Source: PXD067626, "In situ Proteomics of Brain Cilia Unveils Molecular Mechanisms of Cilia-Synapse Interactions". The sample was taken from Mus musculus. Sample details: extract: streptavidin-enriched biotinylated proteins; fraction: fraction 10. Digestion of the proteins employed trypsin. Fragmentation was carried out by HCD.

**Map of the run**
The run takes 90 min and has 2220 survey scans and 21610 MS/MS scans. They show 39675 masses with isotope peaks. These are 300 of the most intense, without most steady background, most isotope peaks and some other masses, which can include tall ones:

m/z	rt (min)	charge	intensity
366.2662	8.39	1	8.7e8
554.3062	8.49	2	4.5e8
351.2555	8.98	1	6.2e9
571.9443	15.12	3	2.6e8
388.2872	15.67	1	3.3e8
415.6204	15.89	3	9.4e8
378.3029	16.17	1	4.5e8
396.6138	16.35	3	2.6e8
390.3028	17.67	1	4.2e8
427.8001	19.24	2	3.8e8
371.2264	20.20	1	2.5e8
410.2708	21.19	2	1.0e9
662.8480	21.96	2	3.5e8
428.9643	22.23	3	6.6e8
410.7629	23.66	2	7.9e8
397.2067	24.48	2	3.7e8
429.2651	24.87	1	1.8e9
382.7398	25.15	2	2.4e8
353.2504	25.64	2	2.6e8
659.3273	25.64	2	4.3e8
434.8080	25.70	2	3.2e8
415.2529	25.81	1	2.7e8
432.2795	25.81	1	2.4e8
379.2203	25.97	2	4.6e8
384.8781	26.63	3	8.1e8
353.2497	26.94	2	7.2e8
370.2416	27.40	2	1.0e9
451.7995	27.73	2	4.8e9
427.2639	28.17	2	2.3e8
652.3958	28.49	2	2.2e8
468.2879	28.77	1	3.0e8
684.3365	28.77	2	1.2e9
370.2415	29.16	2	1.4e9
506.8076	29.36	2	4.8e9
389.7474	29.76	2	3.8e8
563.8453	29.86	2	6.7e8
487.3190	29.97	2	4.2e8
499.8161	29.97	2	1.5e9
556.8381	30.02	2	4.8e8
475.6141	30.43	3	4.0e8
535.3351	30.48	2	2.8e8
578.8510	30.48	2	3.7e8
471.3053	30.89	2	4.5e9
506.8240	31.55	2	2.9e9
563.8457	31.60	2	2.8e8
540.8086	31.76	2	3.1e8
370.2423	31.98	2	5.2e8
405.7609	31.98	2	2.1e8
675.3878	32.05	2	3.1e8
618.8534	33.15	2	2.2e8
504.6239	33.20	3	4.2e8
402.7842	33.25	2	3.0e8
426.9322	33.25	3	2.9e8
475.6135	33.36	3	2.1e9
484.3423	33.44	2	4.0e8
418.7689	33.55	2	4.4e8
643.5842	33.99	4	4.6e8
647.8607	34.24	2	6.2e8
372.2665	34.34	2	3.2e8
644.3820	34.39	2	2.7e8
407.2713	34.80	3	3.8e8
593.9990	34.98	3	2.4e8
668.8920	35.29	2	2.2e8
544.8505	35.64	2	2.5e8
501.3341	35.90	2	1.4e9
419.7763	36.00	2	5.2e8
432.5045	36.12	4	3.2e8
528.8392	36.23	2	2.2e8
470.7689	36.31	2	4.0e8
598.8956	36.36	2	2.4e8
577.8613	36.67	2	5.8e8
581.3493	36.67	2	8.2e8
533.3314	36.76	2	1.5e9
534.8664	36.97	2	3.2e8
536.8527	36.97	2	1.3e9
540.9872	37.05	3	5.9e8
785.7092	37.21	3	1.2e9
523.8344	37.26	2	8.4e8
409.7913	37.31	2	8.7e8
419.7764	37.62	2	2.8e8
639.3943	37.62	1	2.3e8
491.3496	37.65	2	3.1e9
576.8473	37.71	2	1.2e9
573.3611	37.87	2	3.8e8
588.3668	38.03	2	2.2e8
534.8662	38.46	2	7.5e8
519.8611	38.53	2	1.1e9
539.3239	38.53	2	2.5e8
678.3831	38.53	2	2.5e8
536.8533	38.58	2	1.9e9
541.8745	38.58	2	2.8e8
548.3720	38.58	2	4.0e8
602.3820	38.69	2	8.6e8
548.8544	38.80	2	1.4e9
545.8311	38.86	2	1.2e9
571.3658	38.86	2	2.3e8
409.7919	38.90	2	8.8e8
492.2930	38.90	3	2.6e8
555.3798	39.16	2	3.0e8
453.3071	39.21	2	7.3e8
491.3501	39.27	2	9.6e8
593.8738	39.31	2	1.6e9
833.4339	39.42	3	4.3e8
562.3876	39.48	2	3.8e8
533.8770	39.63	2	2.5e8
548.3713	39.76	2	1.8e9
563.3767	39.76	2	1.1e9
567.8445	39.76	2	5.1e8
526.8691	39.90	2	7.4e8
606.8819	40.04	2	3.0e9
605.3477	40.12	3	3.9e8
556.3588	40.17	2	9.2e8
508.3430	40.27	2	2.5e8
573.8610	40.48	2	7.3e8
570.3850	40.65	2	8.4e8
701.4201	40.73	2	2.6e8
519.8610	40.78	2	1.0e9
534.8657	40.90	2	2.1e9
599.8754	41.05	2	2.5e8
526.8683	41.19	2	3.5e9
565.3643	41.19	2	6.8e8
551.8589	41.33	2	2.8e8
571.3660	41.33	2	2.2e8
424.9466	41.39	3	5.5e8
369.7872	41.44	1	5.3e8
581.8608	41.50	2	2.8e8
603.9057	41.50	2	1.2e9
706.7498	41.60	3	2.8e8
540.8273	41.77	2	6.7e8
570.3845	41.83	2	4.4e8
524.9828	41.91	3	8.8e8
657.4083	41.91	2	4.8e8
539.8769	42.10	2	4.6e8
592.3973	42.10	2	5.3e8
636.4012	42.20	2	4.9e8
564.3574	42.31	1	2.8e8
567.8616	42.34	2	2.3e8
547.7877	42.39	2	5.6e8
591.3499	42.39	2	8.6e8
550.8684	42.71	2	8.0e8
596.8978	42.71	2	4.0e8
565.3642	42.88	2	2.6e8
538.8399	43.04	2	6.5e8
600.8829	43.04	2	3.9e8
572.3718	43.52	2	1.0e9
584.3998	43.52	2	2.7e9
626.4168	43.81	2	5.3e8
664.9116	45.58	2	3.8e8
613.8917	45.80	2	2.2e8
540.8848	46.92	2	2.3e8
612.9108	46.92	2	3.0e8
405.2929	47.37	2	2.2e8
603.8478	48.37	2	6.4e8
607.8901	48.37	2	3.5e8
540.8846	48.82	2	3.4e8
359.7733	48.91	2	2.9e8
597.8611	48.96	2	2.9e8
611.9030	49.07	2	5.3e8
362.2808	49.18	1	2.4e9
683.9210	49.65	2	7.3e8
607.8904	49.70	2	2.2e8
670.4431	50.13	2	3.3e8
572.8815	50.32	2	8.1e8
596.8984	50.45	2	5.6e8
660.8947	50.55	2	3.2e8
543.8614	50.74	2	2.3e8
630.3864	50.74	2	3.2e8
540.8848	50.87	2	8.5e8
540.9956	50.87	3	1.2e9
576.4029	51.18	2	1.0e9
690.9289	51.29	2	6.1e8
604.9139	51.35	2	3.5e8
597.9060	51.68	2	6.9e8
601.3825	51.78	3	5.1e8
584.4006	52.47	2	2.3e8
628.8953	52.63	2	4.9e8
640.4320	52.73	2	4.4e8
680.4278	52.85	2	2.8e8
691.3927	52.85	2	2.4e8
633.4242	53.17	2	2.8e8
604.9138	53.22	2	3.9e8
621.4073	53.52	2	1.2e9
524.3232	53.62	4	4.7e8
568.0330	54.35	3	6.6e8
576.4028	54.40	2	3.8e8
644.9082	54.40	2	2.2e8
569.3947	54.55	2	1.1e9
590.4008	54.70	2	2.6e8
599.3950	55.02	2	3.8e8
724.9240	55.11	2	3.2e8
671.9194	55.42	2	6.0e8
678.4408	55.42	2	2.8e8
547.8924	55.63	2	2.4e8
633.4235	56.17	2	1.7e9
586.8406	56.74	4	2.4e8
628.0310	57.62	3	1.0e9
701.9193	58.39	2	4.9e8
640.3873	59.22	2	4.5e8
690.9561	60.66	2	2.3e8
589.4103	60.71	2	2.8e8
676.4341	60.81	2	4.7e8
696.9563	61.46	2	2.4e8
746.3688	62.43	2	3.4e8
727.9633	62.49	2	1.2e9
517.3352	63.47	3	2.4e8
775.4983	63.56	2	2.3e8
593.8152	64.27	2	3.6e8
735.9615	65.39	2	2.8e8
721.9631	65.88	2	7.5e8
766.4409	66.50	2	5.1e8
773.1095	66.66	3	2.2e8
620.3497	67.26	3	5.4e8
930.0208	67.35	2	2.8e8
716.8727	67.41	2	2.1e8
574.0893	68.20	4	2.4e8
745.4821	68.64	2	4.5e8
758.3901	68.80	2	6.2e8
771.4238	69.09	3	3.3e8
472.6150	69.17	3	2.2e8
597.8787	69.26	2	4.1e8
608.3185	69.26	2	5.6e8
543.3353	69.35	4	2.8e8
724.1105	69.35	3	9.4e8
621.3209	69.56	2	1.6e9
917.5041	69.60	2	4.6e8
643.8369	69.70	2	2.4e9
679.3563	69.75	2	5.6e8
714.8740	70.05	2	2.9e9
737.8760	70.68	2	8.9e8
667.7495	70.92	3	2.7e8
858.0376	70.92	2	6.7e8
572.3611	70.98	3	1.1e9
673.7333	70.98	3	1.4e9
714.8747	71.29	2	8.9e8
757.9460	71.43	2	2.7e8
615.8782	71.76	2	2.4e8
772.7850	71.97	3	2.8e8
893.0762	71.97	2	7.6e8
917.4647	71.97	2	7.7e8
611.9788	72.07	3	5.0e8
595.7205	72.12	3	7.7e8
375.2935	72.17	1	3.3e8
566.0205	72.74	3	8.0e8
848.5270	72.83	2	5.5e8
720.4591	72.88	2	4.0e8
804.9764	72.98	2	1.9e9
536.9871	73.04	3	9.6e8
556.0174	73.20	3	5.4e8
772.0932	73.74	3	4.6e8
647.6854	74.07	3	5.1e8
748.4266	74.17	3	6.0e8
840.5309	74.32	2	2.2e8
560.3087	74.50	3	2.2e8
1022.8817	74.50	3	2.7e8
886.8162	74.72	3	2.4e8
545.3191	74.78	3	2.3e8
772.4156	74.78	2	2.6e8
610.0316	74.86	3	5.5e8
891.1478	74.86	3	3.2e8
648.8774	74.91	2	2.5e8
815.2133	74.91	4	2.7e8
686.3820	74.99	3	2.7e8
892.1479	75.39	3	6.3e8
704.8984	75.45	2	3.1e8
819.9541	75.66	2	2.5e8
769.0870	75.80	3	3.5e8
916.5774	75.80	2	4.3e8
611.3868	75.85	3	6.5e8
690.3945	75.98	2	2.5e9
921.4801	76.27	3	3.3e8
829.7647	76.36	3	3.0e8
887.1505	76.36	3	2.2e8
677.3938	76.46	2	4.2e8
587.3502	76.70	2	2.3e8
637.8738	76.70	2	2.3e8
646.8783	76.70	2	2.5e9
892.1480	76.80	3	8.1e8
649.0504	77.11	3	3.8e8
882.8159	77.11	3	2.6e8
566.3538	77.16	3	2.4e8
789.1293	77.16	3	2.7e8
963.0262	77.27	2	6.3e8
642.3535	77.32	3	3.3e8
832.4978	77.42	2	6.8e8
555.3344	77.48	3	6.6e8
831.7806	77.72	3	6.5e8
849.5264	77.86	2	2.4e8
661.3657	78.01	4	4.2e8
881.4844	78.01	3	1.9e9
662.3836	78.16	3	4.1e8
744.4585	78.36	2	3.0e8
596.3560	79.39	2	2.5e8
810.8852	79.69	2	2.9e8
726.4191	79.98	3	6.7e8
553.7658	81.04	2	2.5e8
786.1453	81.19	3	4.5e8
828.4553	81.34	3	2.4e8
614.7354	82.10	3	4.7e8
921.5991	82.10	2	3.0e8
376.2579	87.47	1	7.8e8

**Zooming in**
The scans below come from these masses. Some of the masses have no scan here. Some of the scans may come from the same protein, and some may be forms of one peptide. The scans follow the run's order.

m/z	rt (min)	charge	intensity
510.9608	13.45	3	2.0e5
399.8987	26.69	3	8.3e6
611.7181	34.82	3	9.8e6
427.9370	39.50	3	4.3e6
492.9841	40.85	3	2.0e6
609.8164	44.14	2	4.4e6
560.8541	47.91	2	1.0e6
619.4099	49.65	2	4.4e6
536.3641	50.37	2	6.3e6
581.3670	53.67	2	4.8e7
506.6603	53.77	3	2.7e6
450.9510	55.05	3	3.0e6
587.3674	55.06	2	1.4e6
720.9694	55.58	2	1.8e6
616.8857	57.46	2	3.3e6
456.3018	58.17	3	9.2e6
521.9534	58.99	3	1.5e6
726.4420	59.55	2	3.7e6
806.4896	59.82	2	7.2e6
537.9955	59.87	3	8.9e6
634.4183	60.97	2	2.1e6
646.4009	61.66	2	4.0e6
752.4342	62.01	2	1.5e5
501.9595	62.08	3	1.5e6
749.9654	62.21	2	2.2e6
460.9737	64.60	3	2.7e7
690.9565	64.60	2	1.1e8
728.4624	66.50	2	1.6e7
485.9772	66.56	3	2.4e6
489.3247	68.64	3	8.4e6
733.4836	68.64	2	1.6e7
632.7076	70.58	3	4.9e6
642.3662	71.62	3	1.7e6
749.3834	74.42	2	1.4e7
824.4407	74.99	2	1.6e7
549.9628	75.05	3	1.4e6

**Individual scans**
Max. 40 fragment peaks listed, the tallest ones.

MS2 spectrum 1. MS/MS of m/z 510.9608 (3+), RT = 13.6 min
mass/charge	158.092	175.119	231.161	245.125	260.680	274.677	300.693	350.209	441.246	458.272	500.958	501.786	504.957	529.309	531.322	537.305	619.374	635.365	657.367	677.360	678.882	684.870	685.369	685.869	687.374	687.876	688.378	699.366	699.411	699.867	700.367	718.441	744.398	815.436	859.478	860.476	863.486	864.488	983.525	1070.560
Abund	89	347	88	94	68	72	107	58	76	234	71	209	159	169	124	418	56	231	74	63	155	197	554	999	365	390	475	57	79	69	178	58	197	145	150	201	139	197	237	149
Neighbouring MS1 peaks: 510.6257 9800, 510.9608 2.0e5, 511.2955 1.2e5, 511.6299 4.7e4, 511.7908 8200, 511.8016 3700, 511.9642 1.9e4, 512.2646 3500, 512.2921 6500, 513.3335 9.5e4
Best candidate: [+304.2071]-RSPAASQAPVSR [0.99]
Source protein: Phosphodiesterase (Pde4b, B1AWC9)
Peak annotations:
- b8++, 537.305
- y1, 175.119
- y10, 983.525
- y4, 458.272
- b10++, 635.365
- b7++, 501.786
- y7, 744.398
- y5, 529.309
- precursor-H2O+++, 504.957
- b11++, 678.882
- y11, 1070.560
- y8, 815.436
- b2-NH3, 531.322
- y2-NH3, 245.125
- y1-NH3, 158.092
- b1++, 231.161
- b4-NH3, 699.411
- y4-NH3, 441.246
- y6, 657.367
- b2++, 274.677
- b4-NH3++, 350.209

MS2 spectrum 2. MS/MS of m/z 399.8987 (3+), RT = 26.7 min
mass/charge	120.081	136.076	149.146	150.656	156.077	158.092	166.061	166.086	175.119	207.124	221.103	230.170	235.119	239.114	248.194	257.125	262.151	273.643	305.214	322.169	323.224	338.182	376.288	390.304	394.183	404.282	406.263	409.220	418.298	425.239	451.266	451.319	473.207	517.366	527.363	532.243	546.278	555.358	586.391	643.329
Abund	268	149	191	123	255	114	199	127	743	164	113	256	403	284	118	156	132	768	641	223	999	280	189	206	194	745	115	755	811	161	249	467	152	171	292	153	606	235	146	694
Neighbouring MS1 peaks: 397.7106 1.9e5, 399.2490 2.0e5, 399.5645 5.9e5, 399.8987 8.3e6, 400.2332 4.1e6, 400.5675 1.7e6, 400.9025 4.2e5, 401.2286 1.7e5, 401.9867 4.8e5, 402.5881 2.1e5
Best candidate: [+304.2071]-LHPHFSR [0.99]
Source protein: Hexokinase-1 (Hk1, P17710) (or a close relative)
Peak annotations:
- b1, 418.298
- y4++, 273.643
- y3, 409.220
- y1, 175.119
- y5, 643.329
- cleaved tag, 305.214
- y4, 546.278
- HP internal, 235.119
- a2, 527.363
- immonium F, 120.081
- b2, 555.358
- y5++, 322.169
- a1, 390.304
- HP-CO internal, 207.124
- y2, 262.151
- y1-NH3, 158.092

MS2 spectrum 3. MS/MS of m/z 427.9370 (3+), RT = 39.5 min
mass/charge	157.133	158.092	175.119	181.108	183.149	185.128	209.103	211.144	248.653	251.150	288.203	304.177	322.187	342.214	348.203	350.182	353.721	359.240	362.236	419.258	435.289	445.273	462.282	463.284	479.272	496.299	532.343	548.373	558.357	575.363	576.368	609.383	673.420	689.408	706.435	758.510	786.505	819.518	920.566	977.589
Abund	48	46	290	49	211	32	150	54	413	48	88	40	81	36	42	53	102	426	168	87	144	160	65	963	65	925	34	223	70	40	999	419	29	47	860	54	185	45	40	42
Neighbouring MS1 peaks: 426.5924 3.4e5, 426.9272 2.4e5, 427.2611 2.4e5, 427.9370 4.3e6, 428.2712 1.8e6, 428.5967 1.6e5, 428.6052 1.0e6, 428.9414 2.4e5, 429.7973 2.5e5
Best candidate: [+304.2071]-GTLPLHALR [0.99]
Source protein: Protein shisa-7 (Shisa7, Q8C3Q5)
Peak annotations:
- b3, 576.368
- b2, 463.284
- y4, 496.299
- y6, 706.435
- y3, 359.240
- y5, 609.383
- y4++, 248.653
- y1, 175.119
- a3, 548.373
- LP-CO internal, 183.149
- b5, 786.505
- b1, 362.236
- b2-H2O, 445.273
- HA internal, 209.103
- a2, 435.289
- y6++, 353.721
- y2, 288.203
- LHA internal, 322.187
- b3-H2O, 558.357
- b6++, 462.282
- y4-NH3, 479.272
- a5, 758.510
- LP internal, 211.144
- HA-CO internal, 181.108
- AL-CO internal, 157.133
- LH internal, 251.150
- y6-NH3, 689.408
- y1-NH3, 158.092
- y7, 819.518
- PLH internal, 348.203
- y8, 920.566
- y3-NH3, 342.214
- AL internal, 185.128
- b4, 673.420

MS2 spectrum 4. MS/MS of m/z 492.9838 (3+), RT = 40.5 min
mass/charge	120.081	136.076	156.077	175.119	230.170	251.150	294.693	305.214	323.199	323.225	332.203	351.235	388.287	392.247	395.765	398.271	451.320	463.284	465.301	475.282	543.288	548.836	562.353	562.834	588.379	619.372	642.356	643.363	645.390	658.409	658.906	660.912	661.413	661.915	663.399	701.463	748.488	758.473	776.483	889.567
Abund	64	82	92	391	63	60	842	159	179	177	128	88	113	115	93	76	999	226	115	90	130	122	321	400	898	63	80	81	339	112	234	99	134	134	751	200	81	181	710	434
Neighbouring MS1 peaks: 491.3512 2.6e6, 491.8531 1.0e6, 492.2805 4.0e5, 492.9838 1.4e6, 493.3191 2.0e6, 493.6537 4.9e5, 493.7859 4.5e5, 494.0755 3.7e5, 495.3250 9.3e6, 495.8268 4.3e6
Best candidate: [+304.2071]-GTVTLLHK[+304.2071] [0.99]
Source protein: Vacuolar protein sorting 13D (Vps13d, B1ART2)
Peak annotations:
- y1, 451.320
- y2, 588.379
- y2++, 294.693
- b4, 663.399
- b5, 776.483
- b6, 889.567
- b4-H2O, 645.390
- b3, 562.353
- b2, 463.284
- y3, 701.463
- b5-H2O, 758.473
- cleaved tag, 305.214
- y3++, 351.235
- a5, 748.488
- LH internal, 251.150

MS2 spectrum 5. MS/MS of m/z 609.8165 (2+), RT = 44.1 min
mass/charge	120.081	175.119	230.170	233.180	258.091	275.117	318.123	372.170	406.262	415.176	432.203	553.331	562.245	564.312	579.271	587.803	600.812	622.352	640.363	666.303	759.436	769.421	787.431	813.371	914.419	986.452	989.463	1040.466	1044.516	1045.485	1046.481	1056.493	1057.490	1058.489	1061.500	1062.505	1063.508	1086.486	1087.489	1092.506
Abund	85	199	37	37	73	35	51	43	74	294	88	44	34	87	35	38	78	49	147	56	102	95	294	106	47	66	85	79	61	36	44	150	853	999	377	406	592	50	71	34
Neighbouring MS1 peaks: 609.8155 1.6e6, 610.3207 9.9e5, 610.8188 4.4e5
Best candidate: [+304.2071]-TFSFPC[+57.0215]R [0.99]
Source protein: Hexokinase-1 (Hk1, P17710) (or a close relative)
Peak annotations:
- b4, 787.431
- y3-NH3, 415.176
- y1, 175.119
- b3, 640.363
- y6, 813.371
- a4, 759.436
- b4-H2O, 769.421
- y3, 432.203
- immonium F, 120.081
- precursor-H2O++, 600.812
- b1, 406.262
- b6, 1044.516
- y5, 666.303
- y2-NH3, 318.123
- b3-H2O, 622.352
- b2, 553.331
- y4, 579.271
- y4-NH3, 562.245

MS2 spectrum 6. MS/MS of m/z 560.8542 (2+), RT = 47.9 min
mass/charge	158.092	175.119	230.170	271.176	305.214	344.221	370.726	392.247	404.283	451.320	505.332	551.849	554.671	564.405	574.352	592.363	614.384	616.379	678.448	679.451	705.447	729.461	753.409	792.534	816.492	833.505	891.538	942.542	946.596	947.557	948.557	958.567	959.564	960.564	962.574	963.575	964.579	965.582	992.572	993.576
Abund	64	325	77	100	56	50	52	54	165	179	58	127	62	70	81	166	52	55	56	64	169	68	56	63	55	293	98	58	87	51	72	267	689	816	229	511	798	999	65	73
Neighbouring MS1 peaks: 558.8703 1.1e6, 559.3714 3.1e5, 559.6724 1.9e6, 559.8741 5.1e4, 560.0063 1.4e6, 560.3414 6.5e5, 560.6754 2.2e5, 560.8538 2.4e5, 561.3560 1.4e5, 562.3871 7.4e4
Best candidate: [+304.2071]-SLSLQLR [0.50]; [+304.2071]-SISIQIR [0.50]
Source protein: Protein CLEC16A (Clec16a, Q80U30)
Peak annotations for the leading candidate:
- y1, 175.119
- b5, 833.505
- b4, 705.447
- b3, 592.363
- precursor-H2O++, 551.849
- y2-NH3, 271.176
- b6, 946.596
- b3-H2O, 574.352
- y6, 729.461
- y1-NH3, 158.092
- b2, 505.332
- cleaved tag, 305.214
- y5, 616.379
- b1, 392.247

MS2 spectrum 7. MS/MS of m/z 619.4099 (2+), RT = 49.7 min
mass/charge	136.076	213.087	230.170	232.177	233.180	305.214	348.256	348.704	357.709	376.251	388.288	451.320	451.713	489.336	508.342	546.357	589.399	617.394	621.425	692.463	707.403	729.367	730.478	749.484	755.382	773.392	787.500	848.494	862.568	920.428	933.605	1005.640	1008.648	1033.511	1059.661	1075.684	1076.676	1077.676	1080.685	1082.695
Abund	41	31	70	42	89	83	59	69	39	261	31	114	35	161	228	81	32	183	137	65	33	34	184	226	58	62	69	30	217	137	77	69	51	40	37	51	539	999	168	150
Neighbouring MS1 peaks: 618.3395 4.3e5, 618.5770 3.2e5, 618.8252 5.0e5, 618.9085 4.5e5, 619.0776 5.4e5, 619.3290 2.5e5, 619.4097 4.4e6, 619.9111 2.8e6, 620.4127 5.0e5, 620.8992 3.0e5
Best candidate: [+304.2071]-ALGALGK[+304.2071] [0.99]
Source protein: Valine--tRNA ligase (Vars1, Q9Z1Q9)
Peak annotations:
- b1, 376.251
- y2, 508.342
- y5, 749.484
- y6, 862.568
- b5, 730.478
- b4, 617.394
- b2, 489.336
- y3, 621.425
- y1, 451.320
- cleaved tag, 305.214
- b3, 546.357
- b6, 787.500
- y4, 692.463
- a1, 348.256
- a4, 589.399

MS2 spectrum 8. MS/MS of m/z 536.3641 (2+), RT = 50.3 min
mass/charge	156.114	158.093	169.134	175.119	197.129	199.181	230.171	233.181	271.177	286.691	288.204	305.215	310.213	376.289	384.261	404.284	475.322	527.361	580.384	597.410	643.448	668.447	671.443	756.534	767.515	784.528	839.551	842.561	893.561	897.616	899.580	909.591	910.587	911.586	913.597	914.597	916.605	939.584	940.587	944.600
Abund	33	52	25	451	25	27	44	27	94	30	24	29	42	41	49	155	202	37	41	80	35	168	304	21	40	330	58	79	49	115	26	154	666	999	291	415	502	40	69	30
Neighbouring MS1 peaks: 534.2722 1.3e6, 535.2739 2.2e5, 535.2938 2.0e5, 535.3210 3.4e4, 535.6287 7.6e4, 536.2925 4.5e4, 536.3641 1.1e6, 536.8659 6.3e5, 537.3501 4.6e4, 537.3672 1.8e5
Best candidate: [+304.2071]-VAPVLIR [0.99]
Source protein: Glycylpeptide N-tetradecanoyltransferase 1 (Nmt1, O70310) (or a close relative)
Peak annotations:
- y1, 175.119
- b5, 784.528
- b4, 671.443
- b2, 475.322
- y6, 668.447
- b1, 404.284
- b6, 897.616
- y2-NH3, 271.177
- y5, 597.410
- y1-NH3, 158.093
- y3-NH3, 384.261
- PVL internal, 310.213
- a1, 376.289
- y5-NH3, 580.384
- precursor-H2O++, 527.361
- a4, 643.448
- cleaved tag, 305.215
- y2, 288.204
- a5, 756.534

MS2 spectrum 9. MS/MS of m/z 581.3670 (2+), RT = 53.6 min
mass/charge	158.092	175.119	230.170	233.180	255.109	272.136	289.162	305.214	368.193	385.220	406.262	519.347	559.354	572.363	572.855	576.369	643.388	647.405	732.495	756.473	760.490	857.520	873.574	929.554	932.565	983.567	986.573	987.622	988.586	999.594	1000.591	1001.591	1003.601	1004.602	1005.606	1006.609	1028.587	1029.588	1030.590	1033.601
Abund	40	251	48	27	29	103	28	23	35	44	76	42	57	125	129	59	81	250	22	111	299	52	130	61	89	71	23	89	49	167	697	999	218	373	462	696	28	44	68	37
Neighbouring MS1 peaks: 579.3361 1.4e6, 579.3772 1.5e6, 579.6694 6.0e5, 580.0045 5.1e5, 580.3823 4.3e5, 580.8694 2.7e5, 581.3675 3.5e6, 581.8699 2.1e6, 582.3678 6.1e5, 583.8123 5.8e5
Best candidate: [+304.2071]-TLGAILNR [0.99]
Source protein: Hexokinase-1 (Hk1, P17710)
Peak annotations:
- b5, 760.490
- y1, 175.119
- b4, 647.405
- b6, 873.574
- precursor-NH3++, 572.855
- precursor-H2O++, 572.363
- y7, 756.473
- y2-NH3, 272.136
- b7, 987.622
- y6, 643.388
- b1, 406.262
- b3, 576.369
- y3-NH3, 385.220
- b2, 519.347
- y1-NH3, 158.092
- y2, 289.162
- cleaved tag, 305.214
- a5, 732.495

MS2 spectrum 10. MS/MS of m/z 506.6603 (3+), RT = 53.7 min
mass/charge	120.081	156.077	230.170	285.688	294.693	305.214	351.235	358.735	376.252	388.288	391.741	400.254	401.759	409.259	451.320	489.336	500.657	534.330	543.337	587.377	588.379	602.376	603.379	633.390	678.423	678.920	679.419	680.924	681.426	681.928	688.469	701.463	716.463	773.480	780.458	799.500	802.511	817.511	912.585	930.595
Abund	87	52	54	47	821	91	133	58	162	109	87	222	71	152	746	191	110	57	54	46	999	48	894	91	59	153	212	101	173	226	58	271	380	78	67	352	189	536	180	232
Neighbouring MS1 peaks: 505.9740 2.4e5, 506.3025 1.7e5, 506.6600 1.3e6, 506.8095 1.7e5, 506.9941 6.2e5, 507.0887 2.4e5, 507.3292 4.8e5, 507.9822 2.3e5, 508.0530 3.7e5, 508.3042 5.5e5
Best candidate: [+304.2071]-ALNITIHK[+304.2071] [0.99]
Source protein: Protein CLEC16A (Clec16a, Q80U30)
Peak annotations:
- y2, 588.379
- b3, 603.379
- y2++, 294.693
- y1, 451.320
- b5, 817.511
- b4, 716.463
- b5-H2O, 799.500
- y3, 701.463
- b6, 930.595
- b2, 489.336
- y4, 802.511
- b6-H2O, 912.585
- b1, 376.252
- y3++, 351.235
- precursor-H2O+++, 500.657
- cleaved tag, 305.214
- y4++, 401.759
- a4, 688.469
- b7++, 534.330

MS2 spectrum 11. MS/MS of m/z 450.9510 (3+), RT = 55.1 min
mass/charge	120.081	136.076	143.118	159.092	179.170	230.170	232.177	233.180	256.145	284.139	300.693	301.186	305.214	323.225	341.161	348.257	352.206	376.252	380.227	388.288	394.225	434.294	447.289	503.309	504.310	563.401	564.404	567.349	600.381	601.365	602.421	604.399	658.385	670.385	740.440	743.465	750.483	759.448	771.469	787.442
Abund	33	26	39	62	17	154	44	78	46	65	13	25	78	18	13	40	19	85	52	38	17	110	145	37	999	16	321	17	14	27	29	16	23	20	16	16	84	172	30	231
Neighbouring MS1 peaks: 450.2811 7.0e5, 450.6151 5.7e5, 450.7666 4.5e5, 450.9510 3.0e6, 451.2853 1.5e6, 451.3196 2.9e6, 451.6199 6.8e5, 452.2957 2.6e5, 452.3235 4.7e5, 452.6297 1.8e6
Best candidate: [+304.2071]-AAGPWLK[+304.2071] [0.98]
Source protein: Aconitate hydratase, mitochondrial (Aco2, Q99KI0)
Peak annotations:
- b3, 504.310
- y2, 564.404
- b5, 787.442
- a5, 759.448
- b2, 447.289
- y1-NH3, 434.294
- b1, 376.252
- y3, 750.483
- cleaved tag, 305.214
- PW internal, 284.139
- immonium W, 159.092
- PW-CO internal, 256.145
- a1, 348.257
- b4, 601.365
- GPW internal, 341.161

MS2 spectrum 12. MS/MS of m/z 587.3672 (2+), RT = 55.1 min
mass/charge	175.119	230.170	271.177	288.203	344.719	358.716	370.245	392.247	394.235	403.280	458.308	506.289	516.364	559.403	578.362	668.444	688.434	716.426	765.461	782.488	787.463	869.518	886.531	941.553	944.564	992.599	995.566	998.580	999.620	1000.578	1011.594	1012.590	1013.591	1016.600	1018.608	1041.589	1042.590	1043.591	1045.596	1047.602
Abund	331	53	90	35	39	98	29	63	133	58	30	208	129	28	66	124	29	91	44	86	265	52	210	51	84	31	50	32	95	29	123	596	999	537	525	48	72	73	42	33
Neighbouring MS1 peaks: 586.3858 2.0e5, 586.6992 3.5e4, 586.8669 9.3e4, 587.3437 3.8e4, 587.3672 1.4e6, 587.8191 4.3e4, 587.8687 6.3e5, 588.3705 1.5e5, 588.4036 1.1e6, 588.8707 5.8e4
Best candidate: [+304.2071]-SNPLAVLR [0.99]
Source protein: (Lyso)-N-acylphosphatidylethanolamine lipase (Abhd4, Q8VD66)
Peak annotations:
- y1, 175.119
- b5, 787.463
- b6, 886.531
- b2, 506.289
- y6, 668.444
- b7, 999.620
- b4, 716.426
- y2-NH3, 271.177
- y7, 782.488
- precursor-H2O++, 578.362
- b1, 392.247
- y7-NH3, 765.461
- y2, 288.203
- y4, 458.308
- y3-NH3, 370.245
- a4, 688.434

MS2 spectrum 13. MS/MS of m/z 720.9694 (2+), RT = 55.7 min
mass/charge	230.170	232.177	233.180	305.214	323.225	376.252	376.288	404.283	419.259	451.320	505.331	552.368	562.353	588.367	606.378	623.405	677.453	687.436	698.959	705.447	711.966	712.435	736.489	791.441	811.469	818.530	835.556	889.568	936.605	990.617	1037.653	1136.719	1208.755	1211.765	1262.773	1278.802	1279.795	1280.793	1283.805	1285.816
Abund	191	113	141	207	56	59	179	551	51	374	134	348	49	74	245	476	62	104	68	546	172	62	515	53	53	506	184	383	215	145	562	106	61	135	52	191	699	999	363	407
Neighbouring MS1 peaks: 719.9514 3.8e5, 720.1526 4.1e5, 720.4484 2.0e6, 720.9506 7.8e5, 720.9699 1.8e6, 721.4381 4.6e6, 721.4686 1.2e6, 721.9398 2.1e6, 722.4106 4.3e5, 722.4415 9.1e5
Best candidate: [+304.2071]-VTTVLATK[+304.2071] [0.99]
Source protein: Vacuolar protein sorting 13D (Vps13d, B1ART2)
Peak annotations:
- y7, 1037.653
- b1, 404.283
- b4, 705.447
- y4, 736.489
- b5, 818.530
- y3, 623.405
- b6, 889.568
- y1, 451.320
- y2, 552.368
- b3, 606.378
- y6, 936.605
- cleaved tag, 305.214
- y5, 835.556
- a1, 376.288
- precursor-H2O++, 711.966
- b7, 990.617
- b2, 505.331
- b4-H2O, 687.436
- b3-H2O, 588.367
- a4, 677.453

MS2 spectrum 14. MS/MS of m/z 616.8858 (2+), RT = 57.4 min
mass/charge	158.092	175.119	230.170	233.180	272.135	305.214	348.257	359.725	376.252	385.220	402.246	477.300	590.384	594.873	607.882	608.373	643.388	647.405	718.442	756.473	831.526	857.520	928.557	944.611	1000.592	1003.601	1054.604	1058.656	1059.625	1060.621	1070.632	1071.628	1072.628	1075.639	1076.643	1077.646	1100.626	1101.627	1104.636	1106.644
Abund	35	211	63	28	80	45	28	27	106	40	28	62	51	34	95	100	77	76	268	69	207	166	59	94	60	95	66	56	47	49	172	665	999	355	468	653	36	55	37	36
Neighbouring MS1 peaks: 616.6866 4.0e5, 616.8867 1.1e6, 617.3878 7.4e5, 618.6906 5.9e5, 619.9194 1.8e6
Against scan 9, the neutral mass is about 71.04 Da heavier. Shared peaks include that scan's y1, y6 and y7. Moved by the same mass: that scan's b1 to 477.300 (b2 here), b2 to 590.384 (b3 here), b3 to 647.405 (b4 here), b4 to 718.442 (b5 here), b5 to 831.526 (b6 here).
Best candidate: [+304.2071]-ATLGAILNR [0.99]
Source protein: Hexokinase-1 (Hk1, P17710)
Peak annotations:
- b5, 718.442
- y1, 175.119
- b6, 831.526
- y8, 857.520
- b1, 376.252
- precursor-NH3++, 608.373
- precursor-H2O++, 607.882
- b7, 944.611
- y2-NH3, 272.135
- y6, 643.388
- b4, 647.405
- y7, 756.473
- b2, 477.300
- b8, 1058.656
- b3, 590.384
- cleaved tag, 305.214
- y3-NH3, 385.220
- y1-NH3, 158.092
- a1, 348.257
- y3, 402.246

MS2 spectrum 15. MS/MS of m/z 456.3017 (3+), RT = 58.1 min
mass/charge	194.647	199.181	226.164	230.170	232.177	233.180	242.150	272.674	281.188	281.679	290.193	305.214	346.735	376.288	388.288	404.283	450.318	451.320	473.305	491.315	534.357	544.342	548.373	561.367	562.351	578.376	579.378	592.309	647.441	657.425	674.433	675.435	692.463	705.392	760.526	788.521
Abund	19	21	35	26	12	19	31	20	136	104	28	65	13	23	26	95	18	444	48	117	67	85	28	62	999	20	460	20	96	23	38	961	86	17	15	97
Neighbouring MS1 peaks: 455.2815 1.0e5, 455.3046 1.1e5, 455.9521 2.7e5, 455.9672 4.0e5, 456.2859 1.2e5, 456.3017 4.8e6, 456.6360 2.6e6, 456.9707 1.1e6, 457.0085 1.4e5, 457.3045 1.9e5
Best candidate: [+304.2071]-VSALIQK[+304.2071] [0.99]
Source protein: Bleomycin hydrolase (Blmh, Q8R016)
Peak annotations:
- b3, 562.351
- b4, 675.435
- y2, 579.378
- y1, 451.320
- b2, 491.315
- y2-NH3++, 281.679
- b5, 788.521
- a4, 647.441
- b1, 404.283
- y3, 692.463
- b3-H2O, 544.342
- a3, 534.357
- cleaved tag, 305.214
- y2-H2O, 561.367
- b2-H2O, 473.305
- y1++, 226.164
- IQ internal, 242.150
- y2++, 290.193
- a1, 376.288
- b4-H2O, 657.425
- a5, 760.526
- y3++, 346.735

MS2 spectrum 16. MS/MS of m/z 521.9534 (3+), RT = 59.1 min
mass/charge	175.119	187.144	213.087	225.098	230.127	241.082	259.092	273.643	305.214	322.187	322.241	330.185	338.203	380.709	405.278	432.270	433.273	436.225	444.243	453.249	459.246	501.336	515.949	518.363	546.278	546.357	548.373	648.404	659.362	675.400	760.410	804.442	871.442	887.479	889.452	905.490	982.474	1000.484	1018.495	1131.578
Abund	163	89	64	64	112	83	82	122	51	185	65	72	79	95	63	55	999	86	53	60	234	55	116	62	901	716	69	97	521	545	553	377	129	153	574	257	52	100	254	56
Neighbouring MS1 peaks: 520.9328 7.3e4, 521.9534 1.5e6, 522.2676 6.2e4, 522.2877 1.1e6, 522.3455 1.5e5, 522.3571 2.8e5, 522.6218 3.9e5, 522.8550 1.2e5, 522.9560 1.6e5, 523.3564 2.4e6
Best candidate: [+304.2071]-QIEETLSHFR [0.99]
Source protein: Hexokinase-1 (Hk1, P17710)
Peak annotations:
- b1, 433.273
- y4, 546.278
- b2, 546.357
- y7, 889.452
- y6, 760.410
- b3, 675.400
- y5, 659.362
- b4, 804.442
- b5, 905.490
- y8, 1018.495
- y3, 459.246
- y2, 322.187
- y1, 175.119
- b5-H2O, 887.479
- y7-H2O, 871.442
- y4++, 273.643
- precursor-H2O+++, 515.949
- y3++, 230.127
- y8-H2O, 1000.484
- y6++, 380.709
- y7-H2O++, 436.225
- EE-H2O internal, 241.082
- EE internal, 259.092
- y5++, 330.185
- SH internal, 225.098
- a1, 405.278
- a2, 518.363
- y9, 1131.578
- cleaved tag, 305.214

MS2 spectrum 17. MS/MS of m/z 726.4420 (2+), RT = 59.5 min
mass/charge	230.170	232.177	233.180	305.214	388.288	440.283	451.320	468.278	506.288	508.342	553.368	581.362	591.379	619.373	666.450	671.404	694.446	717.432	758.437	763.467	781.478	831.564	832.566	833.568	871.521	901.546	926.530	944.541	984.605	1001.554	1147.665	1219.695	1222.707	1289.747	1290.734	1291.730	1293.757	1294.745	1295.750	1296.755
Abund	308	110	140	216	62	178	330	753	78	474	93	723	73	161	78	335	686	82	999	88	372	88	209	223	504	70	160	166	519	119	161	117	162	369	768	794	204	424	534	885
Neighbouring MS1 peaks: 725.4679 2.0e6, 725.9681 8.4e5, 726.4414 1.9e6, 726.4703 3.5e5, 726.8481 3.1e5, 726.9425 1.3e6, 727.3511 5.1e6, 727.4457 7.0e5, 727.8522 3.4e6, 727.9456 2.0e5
Best candidate: [+304.2071]-YLISYGK[+304.2071] [0.99]
Source protein: Inactive phospholipase C-like protein 2 (Plcl2, Q8K394)
Peak annotations:
- y4, 758.437
- b1, 468.278
- b2, 581.362
- b3, 694.446
- y6, 984.605
- y5, 871.521
- y2, 508.342
- b4, 781.478
- y3, 671.404
- y1, 451.320
- cleaved tag, 305.214
- a1, 440.283
- b5, 944.541
- b5-H2O, 926.530
- b6, 1001.554
- a2, 553.368
- b4-H2O, 763.467
- precursor-H2O++, 717.432
- a3, 666.450

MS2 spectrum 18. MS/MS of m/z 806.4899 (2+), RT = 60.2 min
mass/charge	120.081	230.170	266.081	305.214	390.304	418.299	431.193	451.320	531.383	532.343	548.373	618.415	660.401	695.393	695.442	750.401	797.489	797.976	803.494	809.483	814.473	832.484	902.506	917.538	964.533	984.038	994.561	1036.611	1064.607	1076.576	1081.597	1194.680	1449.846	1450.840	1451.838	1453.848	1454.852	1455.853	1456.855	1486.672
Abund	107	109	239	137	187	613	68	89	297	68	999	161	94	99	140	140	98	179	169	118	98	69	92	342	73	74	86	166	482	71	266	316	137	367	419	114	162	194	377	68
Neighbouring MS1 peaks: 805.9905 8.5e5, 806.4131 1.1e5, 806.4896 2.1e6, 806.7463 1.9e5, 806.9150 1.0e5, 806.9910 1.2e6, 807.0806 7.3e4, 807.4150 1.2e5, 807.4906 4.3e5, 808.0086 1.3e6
Best candidate: [+304.2071]-IISGQNFPK[+304.2071] [0.99]
Source protein: Inactive phospholipase C-like protein 2 (Plcl2, Q8K394) (or a close relative)
Peak annotations:
- y2, 548.373
- b1, 418.299
- b7, 1064.607
- b6, 917.538
- y8, 1194.680
- b2, 531.383
- y7, 1081.597
- a1, 390.304
- precursor-NH3++, 797.976
- b5, 803.494
- a7, 1036.611
- b3, 618.415
- y3, 695.442
- cleaved tag, 305.214
- y4, 809.483
- immonium F, 120.081
- precursor-H2O++, 797.489
- y1, 451.320
- y6, 994.561

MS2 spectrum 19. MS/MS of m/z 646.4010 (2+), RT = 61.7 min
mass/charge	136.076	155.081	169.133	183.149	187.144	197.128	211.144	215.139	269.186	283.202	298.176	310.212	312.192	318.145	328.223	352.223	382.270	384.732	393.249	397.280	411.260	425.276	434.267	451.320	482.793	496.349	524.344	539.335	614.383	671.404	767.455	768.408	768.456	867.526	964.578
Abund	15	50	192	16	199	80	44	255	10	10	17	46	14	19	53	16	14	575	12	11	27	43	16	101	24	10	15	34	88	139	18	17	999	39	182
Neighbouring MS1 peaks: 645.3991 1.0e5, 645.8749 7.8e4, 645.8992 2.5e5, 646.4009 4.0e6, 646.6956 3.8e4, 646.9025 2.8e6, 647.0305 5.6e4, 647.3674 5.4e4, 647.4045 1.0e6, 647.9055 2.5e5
Best candidate: TLLPVPGYK[+304.2071] [0.99]
Source protein: Valine--tRNA ligase (Vars1, Q9Z1Q9)
Peak annotations:
- y4, 768.456
- y4++, 384.732
- b2, 215.139
- a2, 187.144
- y6, 964.578
- y3, 671.404
- y1, 451.320
- y2, 614.383
- b2-H2O, 197.128
- b3, 328.223
- PG internal, 155.081
- b3-H2O, 310.212
- LP internal, 211.144
- b4, 425.276
- y5, 867.526
- y7++, 539.335
- y6++, 482.793
- PGY internal, 318.145
- y5++, 434.267
- LP-CO internal, 183.149
- immonium Y, 136.076
- b5, 524.344
- a4, 397.280
- a5, 496.349

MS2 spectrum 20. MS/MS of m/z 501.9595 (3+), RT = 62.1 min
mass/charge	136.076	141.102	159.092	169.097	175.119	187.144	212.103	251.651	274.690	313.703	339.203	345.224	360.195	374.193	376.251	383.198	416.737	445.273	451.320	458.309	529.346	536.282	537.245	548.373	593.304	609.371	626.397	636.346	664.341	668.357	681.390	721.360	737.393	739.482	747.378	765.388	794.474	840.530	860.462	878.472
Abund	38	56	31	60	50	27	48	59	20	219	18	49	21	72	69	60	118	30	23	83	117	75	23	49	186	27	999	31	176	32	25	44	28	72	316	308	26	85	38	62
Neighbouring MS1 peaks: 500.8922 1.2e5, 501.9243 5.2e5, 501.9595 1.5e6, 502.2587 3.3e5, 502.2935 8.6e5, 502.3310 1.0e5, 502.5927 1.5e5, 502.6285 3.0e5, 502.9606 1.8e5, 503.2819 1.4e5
Best candidate: [+304.2071]-AC[+57.0215]GATLPALGLR [0.99]
Source protein: Valine--tRNA ligase (Vars1, Q9Z1Q9)
Peak annotations:
- y6, 626.397
- b5-H2O, 747.378
- b5, 765.388
- y6++, 313.703
- b3, 593.304
- b4, 664.341
- y5, 529.346
- y8, 840.530
- y4, 458.309
- b2, 536.282
- y7, 739.482
- b1, 376.251
- b6, 878.472
- PA internal, 169.097
- PA-CO internal, 141.102
- y1, 175.119
- y3, 345.224
- b6-H2O, 860.462
- a4, 636.346
- a5, 737.393
- y6-NH3, 609.371
- PALG internal, 339.203

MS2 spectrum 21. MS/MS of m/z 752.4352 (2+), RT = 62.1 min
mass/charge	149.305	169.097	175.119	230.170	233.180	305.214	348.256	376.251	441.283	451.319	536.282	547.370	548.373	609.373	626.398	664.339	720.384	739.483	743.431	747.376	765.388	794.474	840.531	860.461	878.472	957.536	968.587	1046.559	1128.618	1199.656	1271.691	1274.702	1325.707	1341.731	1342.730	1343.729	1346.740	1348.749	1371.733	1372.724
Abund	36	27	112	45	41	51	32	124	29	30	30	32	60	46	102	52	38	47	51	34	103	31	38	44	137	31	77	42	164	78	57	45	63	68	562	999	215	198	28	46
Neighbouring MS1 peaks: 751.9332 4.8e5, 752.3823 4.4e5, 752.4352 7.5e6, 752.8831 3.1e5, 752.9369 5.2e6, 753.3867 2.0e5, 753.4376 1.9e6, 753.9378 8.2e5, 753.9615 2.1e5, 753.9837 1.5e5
Same neutral mass as scan 20, at another charge and at about the same time. Recurring here: that scan's b2, b4, b5, b6, y1, y6, y7 and y8.
Best candidate: [+304.2071]-AC[+57.0215]GATLPALGLR [0.99]
Source protein: Valine--tRNA ligase (Vars1, Q9Z1Q9)
Peak annotations:
- y11, 1128.618
- b6, 878.472
- b1, 376.251
- y1, 175.119
- b5, 765.388
- y6, 626.398
- y10, 968.587
- b4, 664.339
- precursor-H2O++, 743.431
- cleaved tag, 305.214
- y7, 739.483
- y6-NH3, 609.373
- b6-H2O, 860.461
- b8, 1046.559
- y8, 840.531
- b5-H2O, 747.376
- a1, 348.256
- b2, 536.282
- y4-NH3, 441.283

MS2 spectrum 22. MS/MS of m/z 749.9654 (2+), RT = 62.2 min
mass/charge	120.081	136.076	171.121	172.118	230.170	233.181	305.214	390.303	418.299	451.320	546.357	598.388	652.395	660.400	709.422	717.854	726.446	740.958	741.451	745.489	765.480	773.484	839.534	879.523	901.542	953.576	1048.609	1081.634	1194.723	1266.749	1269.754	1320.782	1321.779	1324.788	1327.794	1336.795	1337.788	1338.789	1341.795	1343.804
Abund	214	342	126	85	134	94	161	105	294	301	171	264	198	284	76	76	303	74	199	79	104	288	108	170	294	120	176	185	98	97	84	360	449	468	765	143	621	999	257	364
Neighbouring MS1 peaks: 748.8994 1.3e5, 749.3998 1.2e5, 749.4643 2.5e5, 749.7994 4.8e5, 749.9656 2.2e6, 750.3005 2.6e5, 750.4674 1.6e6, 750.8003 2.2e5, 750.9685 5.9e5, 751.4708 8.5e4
Best candidate: [+304.2071]-LQNIQFK[+304.2071] [0.99]
Source protein: Short-chain specific acyl-CoA dehydrogenase, mitochondrial (Acads, Q07417)
Peak annotations:
- y3, 726.446
- y1, 451.320
- b1, 418.299
- b5, 901.542
- b4, 773.484
- b3, 660.400
- y2, 598.388
- immonium F, 120.081
- precursor-NH3++, 741.451
- y6, 1081.634
- b6, 1048.609
- b2, 546.357
- cleaved tag, 305.214
- y5, 953.576
- y4, 839.534
- a1, 390.303
- a4, 745.489
- y3-NH3, 709.422
- precursor-H2O++, 740.958

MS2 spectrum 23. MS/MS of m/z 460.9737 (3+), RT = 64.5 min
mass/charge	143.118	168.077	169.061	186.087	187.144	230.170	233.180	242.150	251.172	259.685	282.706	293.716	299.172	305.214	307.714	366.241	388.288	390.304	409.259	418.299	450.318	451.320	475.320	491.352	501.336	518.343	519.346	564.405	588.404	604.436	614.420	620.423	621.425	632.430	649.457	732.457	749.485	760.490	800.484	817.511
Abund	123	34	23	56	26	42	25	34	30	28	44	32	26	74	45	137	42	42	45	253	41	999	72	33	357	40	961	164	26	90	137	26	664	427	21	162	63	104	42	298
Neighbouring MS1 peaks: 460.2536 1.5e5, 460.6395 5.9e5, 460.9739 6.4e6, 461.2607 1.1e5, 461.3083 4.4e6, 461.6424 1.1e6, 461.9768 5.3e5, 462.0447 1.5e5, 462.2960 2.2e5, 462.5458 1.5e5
Best candidate: [+304.2071]-LTIQGLK[+304.2071] [0.99]
Source protein: Aconitate hydratase, mitochondrial (Aco2, Q99KI0)
Peak annotations:
- y1, 451.320
- b2, 519.346
- y3, 621.425
- b3, 632.430
- b2-H2O, 501.336
- b5, 817.511
- b1, 418.299
- y2, 564.405
- y4-NH3, 732.457
- b3-H2O, 614.420
- b4, 760.490
- a3, 604.436
- cleaved tag, 305.214
- y4, 749.485
- QG internal, 186.087
- y2++, 282.706
- a1, 390.304
- b5-NH3, 800.484
- IQ internal, 242.150
- a2, 491.352
- IQG internal, 299.172

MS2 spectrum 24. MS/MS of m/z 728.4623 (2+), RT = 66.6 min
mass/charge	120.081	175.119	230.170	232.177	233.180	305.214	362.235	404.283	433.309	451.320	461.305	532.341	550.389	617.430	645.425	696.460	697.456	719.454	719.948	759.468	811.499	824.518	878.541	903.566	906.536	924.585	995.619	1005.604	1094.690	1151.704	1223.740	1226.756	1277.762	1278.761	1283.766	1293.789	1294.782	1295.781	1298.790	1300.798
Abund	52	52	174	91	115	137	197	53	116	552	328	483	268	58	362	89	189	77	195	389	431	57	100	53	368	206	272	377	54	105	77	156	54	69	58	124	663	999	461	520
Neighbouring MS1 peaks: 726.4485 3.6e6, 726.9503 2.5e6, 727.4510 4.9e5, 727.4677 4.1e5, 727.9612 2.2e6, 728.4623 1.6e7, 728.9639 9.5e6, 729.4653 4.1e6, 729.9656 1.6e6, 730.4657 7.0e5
Best candidate: [+304.2071]-GVAINFVK[+304.2071] [0.99]
Source protein: Eukaryotic initiation factor 4A-III (Eif4a3, Q91VC3)
Peak annotations:
- y1, 451.320
- b3, 532.341
- y4, 811.499
- b5, 759.468
- b7, 1005.604
- b6, 906.536
- b4, 645.425
- b2, 461.305
- y6, 995.619
- y2, 550.389
- y5, 924.585
- b1, 362.235
- precursor-NH3++, 719.948
- y3, 697.456
- cleaved tag, 305.214
- a2, 433.309
- a6, 878.541
- precursor-H2O++, 719.454
- a4, 617.430
- y7, 1094.690
- immonium F, 120.081

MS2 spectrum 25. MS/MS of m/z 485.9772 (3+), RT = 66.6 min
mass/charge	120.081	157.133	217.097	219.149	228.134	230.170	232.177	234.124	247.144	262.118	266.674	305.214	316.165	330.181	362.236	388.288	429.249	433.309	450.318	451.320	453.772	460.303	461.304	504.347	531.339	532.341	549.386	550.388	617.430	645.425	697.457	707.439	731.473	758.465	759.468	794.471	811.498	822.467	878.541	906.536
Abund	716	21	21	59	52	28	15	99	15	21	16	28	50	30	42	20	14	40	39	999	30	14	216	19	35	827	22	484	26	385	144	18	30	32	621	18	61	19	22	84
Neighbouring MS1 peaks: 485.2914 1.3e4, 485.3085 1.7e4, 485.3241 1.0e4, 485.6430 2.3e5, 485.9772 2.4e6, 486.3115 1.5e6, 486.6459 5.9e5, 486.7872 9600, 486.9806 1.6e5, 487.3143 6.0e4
The same neutral mass as scan 24, at another charge and at about the same time. The peaks in common include scan 24's b3, b4, b5, b6, y1, y2, y3 and y4.
Best candidate: [+304.2071]-GVAINFVK[+304.2071] [0.99]
Source protein: Eukaryotic initiation factor 4A-III (Eif4a3, Q91VC3)
Peak annotations:
- y1, 451.320
- b3, 532.341
- immonium F, 120.081
- b5, 759.468
- y2, 550.388
- b4, 645.425
- b2, 461.304
- y3, 697.457
- NF-CO internal, 234.124
- b6, 906.536
- y4, 811.498
- FV-CO internal, 219.149
- IN internal, 228.134
- b1, 362.236
- a2, 433.309
- a5, 731.473
- cleaved tag, 305.214
- a4, 617.430
- a6, 878.541
- NF internal, 262.118
- a3, 504.347
- y4-NH3, 794.471
- FV internal, 247.144

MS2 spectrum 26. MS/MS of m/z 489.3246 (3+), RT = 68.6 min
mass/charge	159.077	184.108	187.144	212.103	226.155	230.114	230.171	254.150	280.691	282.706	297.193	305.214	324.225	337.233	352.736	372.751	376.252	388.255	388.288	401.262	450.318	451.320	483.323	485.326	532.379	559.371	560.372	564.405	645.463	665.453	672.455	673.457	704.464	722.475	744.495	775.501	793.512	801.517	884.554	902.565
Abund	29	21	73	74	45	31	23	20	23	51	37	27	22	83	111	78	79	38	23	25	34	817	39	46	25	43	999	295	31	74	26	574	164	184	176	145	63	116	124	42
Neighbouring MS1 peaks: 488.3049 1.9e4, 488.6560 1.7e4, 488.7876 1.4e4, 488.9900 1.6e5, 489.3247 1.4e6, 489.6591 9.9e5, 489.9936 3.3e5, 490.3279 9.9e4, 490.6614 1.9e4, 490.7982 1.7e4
Best candidate: [+304.2071]-ALAIAGTLK[+304.2071] [0.99]
Source protein: Aconitate hydratase, mitochondrial (Aco2, Q99KI0)
Peak annotations:
- b3, 560.372
- y1, 451.320
- b4, 673.457
- y2, 564.405
- y4, 722.475
- b5, 744.495
- y4-H2O, 704.464
- y5-H2O, 775.501
- b7-H2O, 884.554
- b6, 801.517
- y4-H2O++, 352.736
- b1, 376.252
- y3, 665.453
- AGT-H2O internal, 212.103
- y5, 793.512
- y2++, 282.706
- b7, 902.565
- precursor-H2O+++, 483.323
- y5-H2O++, 388.255
- AGT internal, 230.114
- a4, 645.463
- GT internal, 159.077
- cleaved tag, 305.214
- a3, 532.379
- y3-H2O++, 324.225

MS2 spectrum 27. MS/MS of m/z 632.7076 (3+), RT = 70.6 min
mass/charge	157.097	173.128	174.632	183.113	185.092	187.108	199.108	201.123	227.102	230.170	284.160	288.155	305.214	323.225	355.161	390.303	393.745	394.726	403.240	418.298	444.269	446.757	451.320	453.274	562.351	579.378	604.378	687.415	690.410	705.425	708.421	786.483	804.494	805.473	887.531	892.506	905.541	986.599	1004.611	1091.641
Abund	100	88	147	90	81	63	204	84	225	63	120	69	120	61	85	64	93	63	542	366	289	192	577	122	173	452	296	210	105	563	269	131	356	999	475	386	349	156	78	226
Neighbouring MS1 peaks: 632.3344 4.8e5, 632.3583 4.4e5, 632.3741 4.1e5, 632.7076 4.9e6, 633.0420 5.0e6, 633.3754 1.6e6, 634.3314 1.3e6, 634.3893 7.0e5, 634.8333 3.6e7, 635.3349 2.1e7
Best candidate: [+304.2071]-IWTVTVSPEQK[+304.2071] [0.99]
Source protein: (Lyso)-N-acylphosphatidylethanolamine lipase (Abhd4, Q8VD66)
Peak annotations:
- y4, 805.473
- y1, 451.320
- b3, 705.425
- y4++, 403.240
- b5-H2O, 887.531
- y2, 579.378
- y5, 892.506
- b1, 418.298
- b4, 804.494
- b5, 905.541
- b2, 604.378
- y3, 708.421
- b7, 1091.641
- PE internal, 227.102
- b3-H2O, 687.415
- PE-CO internal, 199.108
- y5++, 446.757
- y2-NH3, 562.351
- b6-H2O, 986.599
- b4-H2O, 786.483
- VSP internal, 284.160
- cleaved tag, 305.214
- y3-H2O, 690.410
- SP-CO internal, 157.097
- TV-H2O internal, 183.113
- TV-CO internal, 173.128
- PEQ internal, 355.161
- TV internal, 201.123
- SP internal, 185.092
- b6, 1004.611
- TVS internal, 288.155
- a1, 390.303
- y4-NH3++, 394.726
- VS internal, 187.108

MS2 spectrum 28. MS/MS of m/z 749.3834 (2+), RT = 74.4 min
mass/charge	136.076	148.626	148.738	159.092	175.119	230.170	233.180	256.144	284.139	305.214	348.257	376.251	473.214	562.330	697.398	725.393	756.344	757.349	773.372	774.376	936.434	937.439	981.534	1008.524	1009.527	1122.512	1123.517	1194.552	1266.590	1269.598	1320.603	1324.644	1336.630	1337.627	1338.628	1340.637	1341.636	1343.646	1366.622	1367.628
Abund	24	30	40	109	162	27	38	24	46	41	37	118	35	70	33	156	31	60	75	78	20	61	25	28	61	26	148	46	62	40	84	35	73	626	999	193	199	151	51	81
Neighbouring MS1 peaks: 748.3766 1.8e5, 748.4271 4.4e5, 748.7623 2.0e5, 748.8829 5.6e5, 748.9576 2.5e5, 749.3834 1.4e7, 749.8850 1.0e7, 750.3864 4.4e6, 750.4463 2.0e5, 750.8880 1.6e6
Best candidate: [+304.2071]-AWYPWWER [0.99]
Source protein: Valine--tRNA ligase (Vars1, Q9Z1Q9)
Peak annotations:
- y1, 175.119
- b3, 725.393
- b1, 376.251
- immonium W, 159.092
- y5, 773.372
- b2, 562.330
- cleaved tag, 305.214
- a1, 348.257
- y3-NH3, 473.214
- a3, 697.398
- y5-NH3, 756.344
- b5, 1008.524
- y7, 1122.512
- immonium Y, 136.076
- y6, 936.434

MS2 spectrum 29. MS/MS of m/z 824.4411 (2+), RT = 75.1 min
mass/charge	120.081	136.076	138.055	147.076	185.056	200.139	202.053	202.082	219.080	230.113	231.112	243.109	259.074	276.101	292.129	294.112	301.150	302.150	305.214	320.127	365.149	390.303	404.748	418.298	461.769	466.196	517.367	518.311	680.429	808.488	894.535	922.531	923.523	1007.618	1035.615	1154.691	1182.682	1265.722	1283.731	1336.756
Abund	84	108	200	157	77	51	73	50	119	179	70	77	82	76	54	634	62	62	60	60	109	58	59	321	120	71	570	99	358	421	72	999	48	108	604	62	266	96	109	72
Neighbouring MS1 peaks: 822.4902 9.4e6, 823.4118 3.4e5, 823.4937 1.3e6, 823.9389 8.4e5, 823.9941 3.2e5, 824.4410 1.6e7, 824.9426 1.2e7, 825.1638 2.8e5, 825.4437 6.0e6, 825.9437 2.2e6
Best candidate: [+304.2071]-LVYQNIFTAM[+15.9949]Q [0.99]
Source protein: Guanine nucleotide-binding protein G(q) subunit alpha (Gnaq, P21279) (or a close relative)
Peak annotations:
- b5, 922.531
- y2, 294.112
- b6, 1035.615
- b2, 517.367
- b4, 808.488
- b3, 680.429
- b1, 418.298
- b7, 1182.682
- y2-CH4SO, 230.113
- y1, 147.076
- AM[+15.9949] internal, 219.080
- b8, 1283.731
- y3, 365.149
- immonium Y, 136.076
- a6, 1007.618
- b8-H2O, 1265.722
- immonium F, 120.081
- QN internal, 243.109
- y2-H2O, 276.101
- a5, 894.535
- b9-H2O, 1336.756
- y4, 466.196
- y3-CH4SO, 301.150
- a7, 1154.691
- cleaved tag, 305.214
- TAM[+15.9949] internal, 320.127
- a1, 390.303
- YQ internal, 292.129

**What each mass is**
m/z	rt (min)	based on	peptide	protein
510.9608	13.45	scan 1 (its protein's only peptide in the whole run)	[+304.2071]-RSPAASQAPVSR	Pde4b (rests on one peptide)
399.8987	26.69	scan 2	[+304.2071]-LHPHFSR	Hk1 (or a close relative)
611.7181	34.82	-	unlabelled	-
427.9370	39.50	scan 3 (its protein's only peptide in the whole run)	[+304.2071]-GTLPLHALR	Shisa7 (rests on one peptide)
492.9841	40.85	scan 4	[+304.2071]-GTVTLLHK[+304.2071]	Vps13d
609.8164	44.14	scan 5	[+304.2071]-TFSFPC[+57.0215]R	Hk1 (or a close relative)
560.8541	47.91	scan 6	[+304.2071]-SLSLQLR (I or L uncertain)	Clec16a
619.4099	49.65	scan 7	[+304.2071]-ALGALGK[+304.2071]	Vars1
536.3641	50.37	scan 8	[+304.2071]-VAPVLIR	Nmt1 (or a close relative)
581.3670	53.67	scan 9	[+304.2071]-TLGAILNR	Hk1
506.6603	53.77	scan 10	[+304.2071]-ALNITIHK[+304.2071]	Clec16a
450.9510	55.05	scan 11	[+304.2071]-AAGPWLK[+304.2071]	Aco2
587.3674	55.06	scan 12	[+304.2071]-SNPLAVLR	Abhd4
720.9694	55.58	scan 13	[+304.2071]-VTTVLATK[+304.2071]	Vps13d
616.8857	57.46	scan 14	[+304.2071]-ATLGAILNR	Hk1
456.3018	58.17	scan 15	[+304.2071]-VSALIQK[+304.2071]	Blmh
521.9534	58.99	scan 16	[+304.2071]-QIEETLSHFR	Hk1
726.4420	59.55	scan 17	[+304.2071]-YLISYGK[+304.2071]	Plcl2
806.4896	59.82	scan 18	[+304.2071]-IISGQNFPK[+304.2071]	Plcl2 (or a close relative)
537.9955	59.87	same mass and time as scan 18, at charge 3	[+304.2071]-IISGQNFPK[+304.2071]	Plcl2 (or a close relative)
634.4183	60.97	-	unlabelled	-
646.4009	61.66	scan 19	TLLPVPGYK[+304.2071]	Vars1
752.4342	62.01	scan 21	[+304.2071]-AC[+57.0215]GATLPALGLR	Vars1
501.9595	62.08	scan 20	[+304.2071]-AC[+57.0215]GATLPALGLR	Vars1
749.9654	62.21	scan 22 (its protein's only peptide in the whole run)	[+304.2071]-LQNIQFK[+304.2071]	Acads (rests on one peptide)
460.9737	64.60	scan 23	[+304.2071]-LTIQGLK[+304.2071]	Aco2
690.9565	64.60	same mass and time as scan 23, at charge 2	[+304.2071]-LTIQGLK[+304.2071]	Aco2
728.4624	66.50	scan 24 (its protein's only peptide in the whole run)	[+304.2071]-GVAINFVK[+304.2071]	Eif4a3 (rests on one peptide)
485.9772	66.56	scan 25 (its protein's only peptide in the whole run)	[+304.2071]-GVAINFVK[+304.2071]	Eif4a3 (rests on one peptide)
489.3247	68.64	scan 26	[+304.2071]-ALAIAGTLK[+304.2071]	Aco2
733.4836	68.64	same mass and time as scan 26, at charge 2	[+304.2071]-ALAIAGTLK[+304.2071]	Aco2
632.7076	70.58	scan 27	[+304.2071]-IWTVTVSPEQK[+304.2071]	Abhd4
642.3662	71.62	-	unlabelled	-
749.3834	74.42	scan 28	[+304.2071]-AWYPWWER	Vars1
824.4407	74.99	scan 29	[+304.2071]-LVYQNIFTAM[+15.9949]Q	Gnaq (or a close relative)
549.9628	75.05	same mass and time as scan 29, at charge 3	[+304.2071]-LVYQNIFTAM[+15.9949]Q	Gnaq (or a close relative)

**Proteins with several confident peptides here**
- Scans 2, 5, 9, 14 and 16: 5 peptides of Hexokinase-1 (Hk1, P17710). These scans cover residues 209-215, 444-452, 525-534 and 923-929 of its 974 residues. 2 of the peptides could also come from a close relative.
- Scans 4 and 13: 2 peptides of Vacuolar protein sorting 13D (Vps13d, B1ART2). These scans cover residues 507-514 and 1326-1333 of its 4390 residues.
- Scans 6 and 10: 2 peptides of Protein CLEC16A (Clec16a, Q80U30). These scans cover residues 659-665 and 753-760 of its 1036 residues.
- Scans 7, 19, 20, 21 and 28: 4 peptides of Valine--tRNA ligase (Vars1, Q9Z1Q9). These scans cover residues 111-122, 131-137, 307-314 and 498-506 of its 1263 residues.
- Scans 11, 23 and 26: 3 peptides of Aconitate hydratase, mitochondrial (Aco2, Q99KI0). These scans cover residues 498-506, 599-605 and 724-730 of its 780 residues.
- Scans 12 and 27: 2 peptides of (Lyso)-N-acylphosphatidylethanolamine lipase (Abhd4, Q8VD66). These scans cover residues 56-66 and 201-208 of its 342 residues.
- Scans 17 and 18: 2 peptides of Inactive phospholipase C-like protein 2 (Plcl2, Q8K394). These scans cover residues 249-255 and 761-769 of its 1128 residues. 1 of the peptides could also come from a close relative.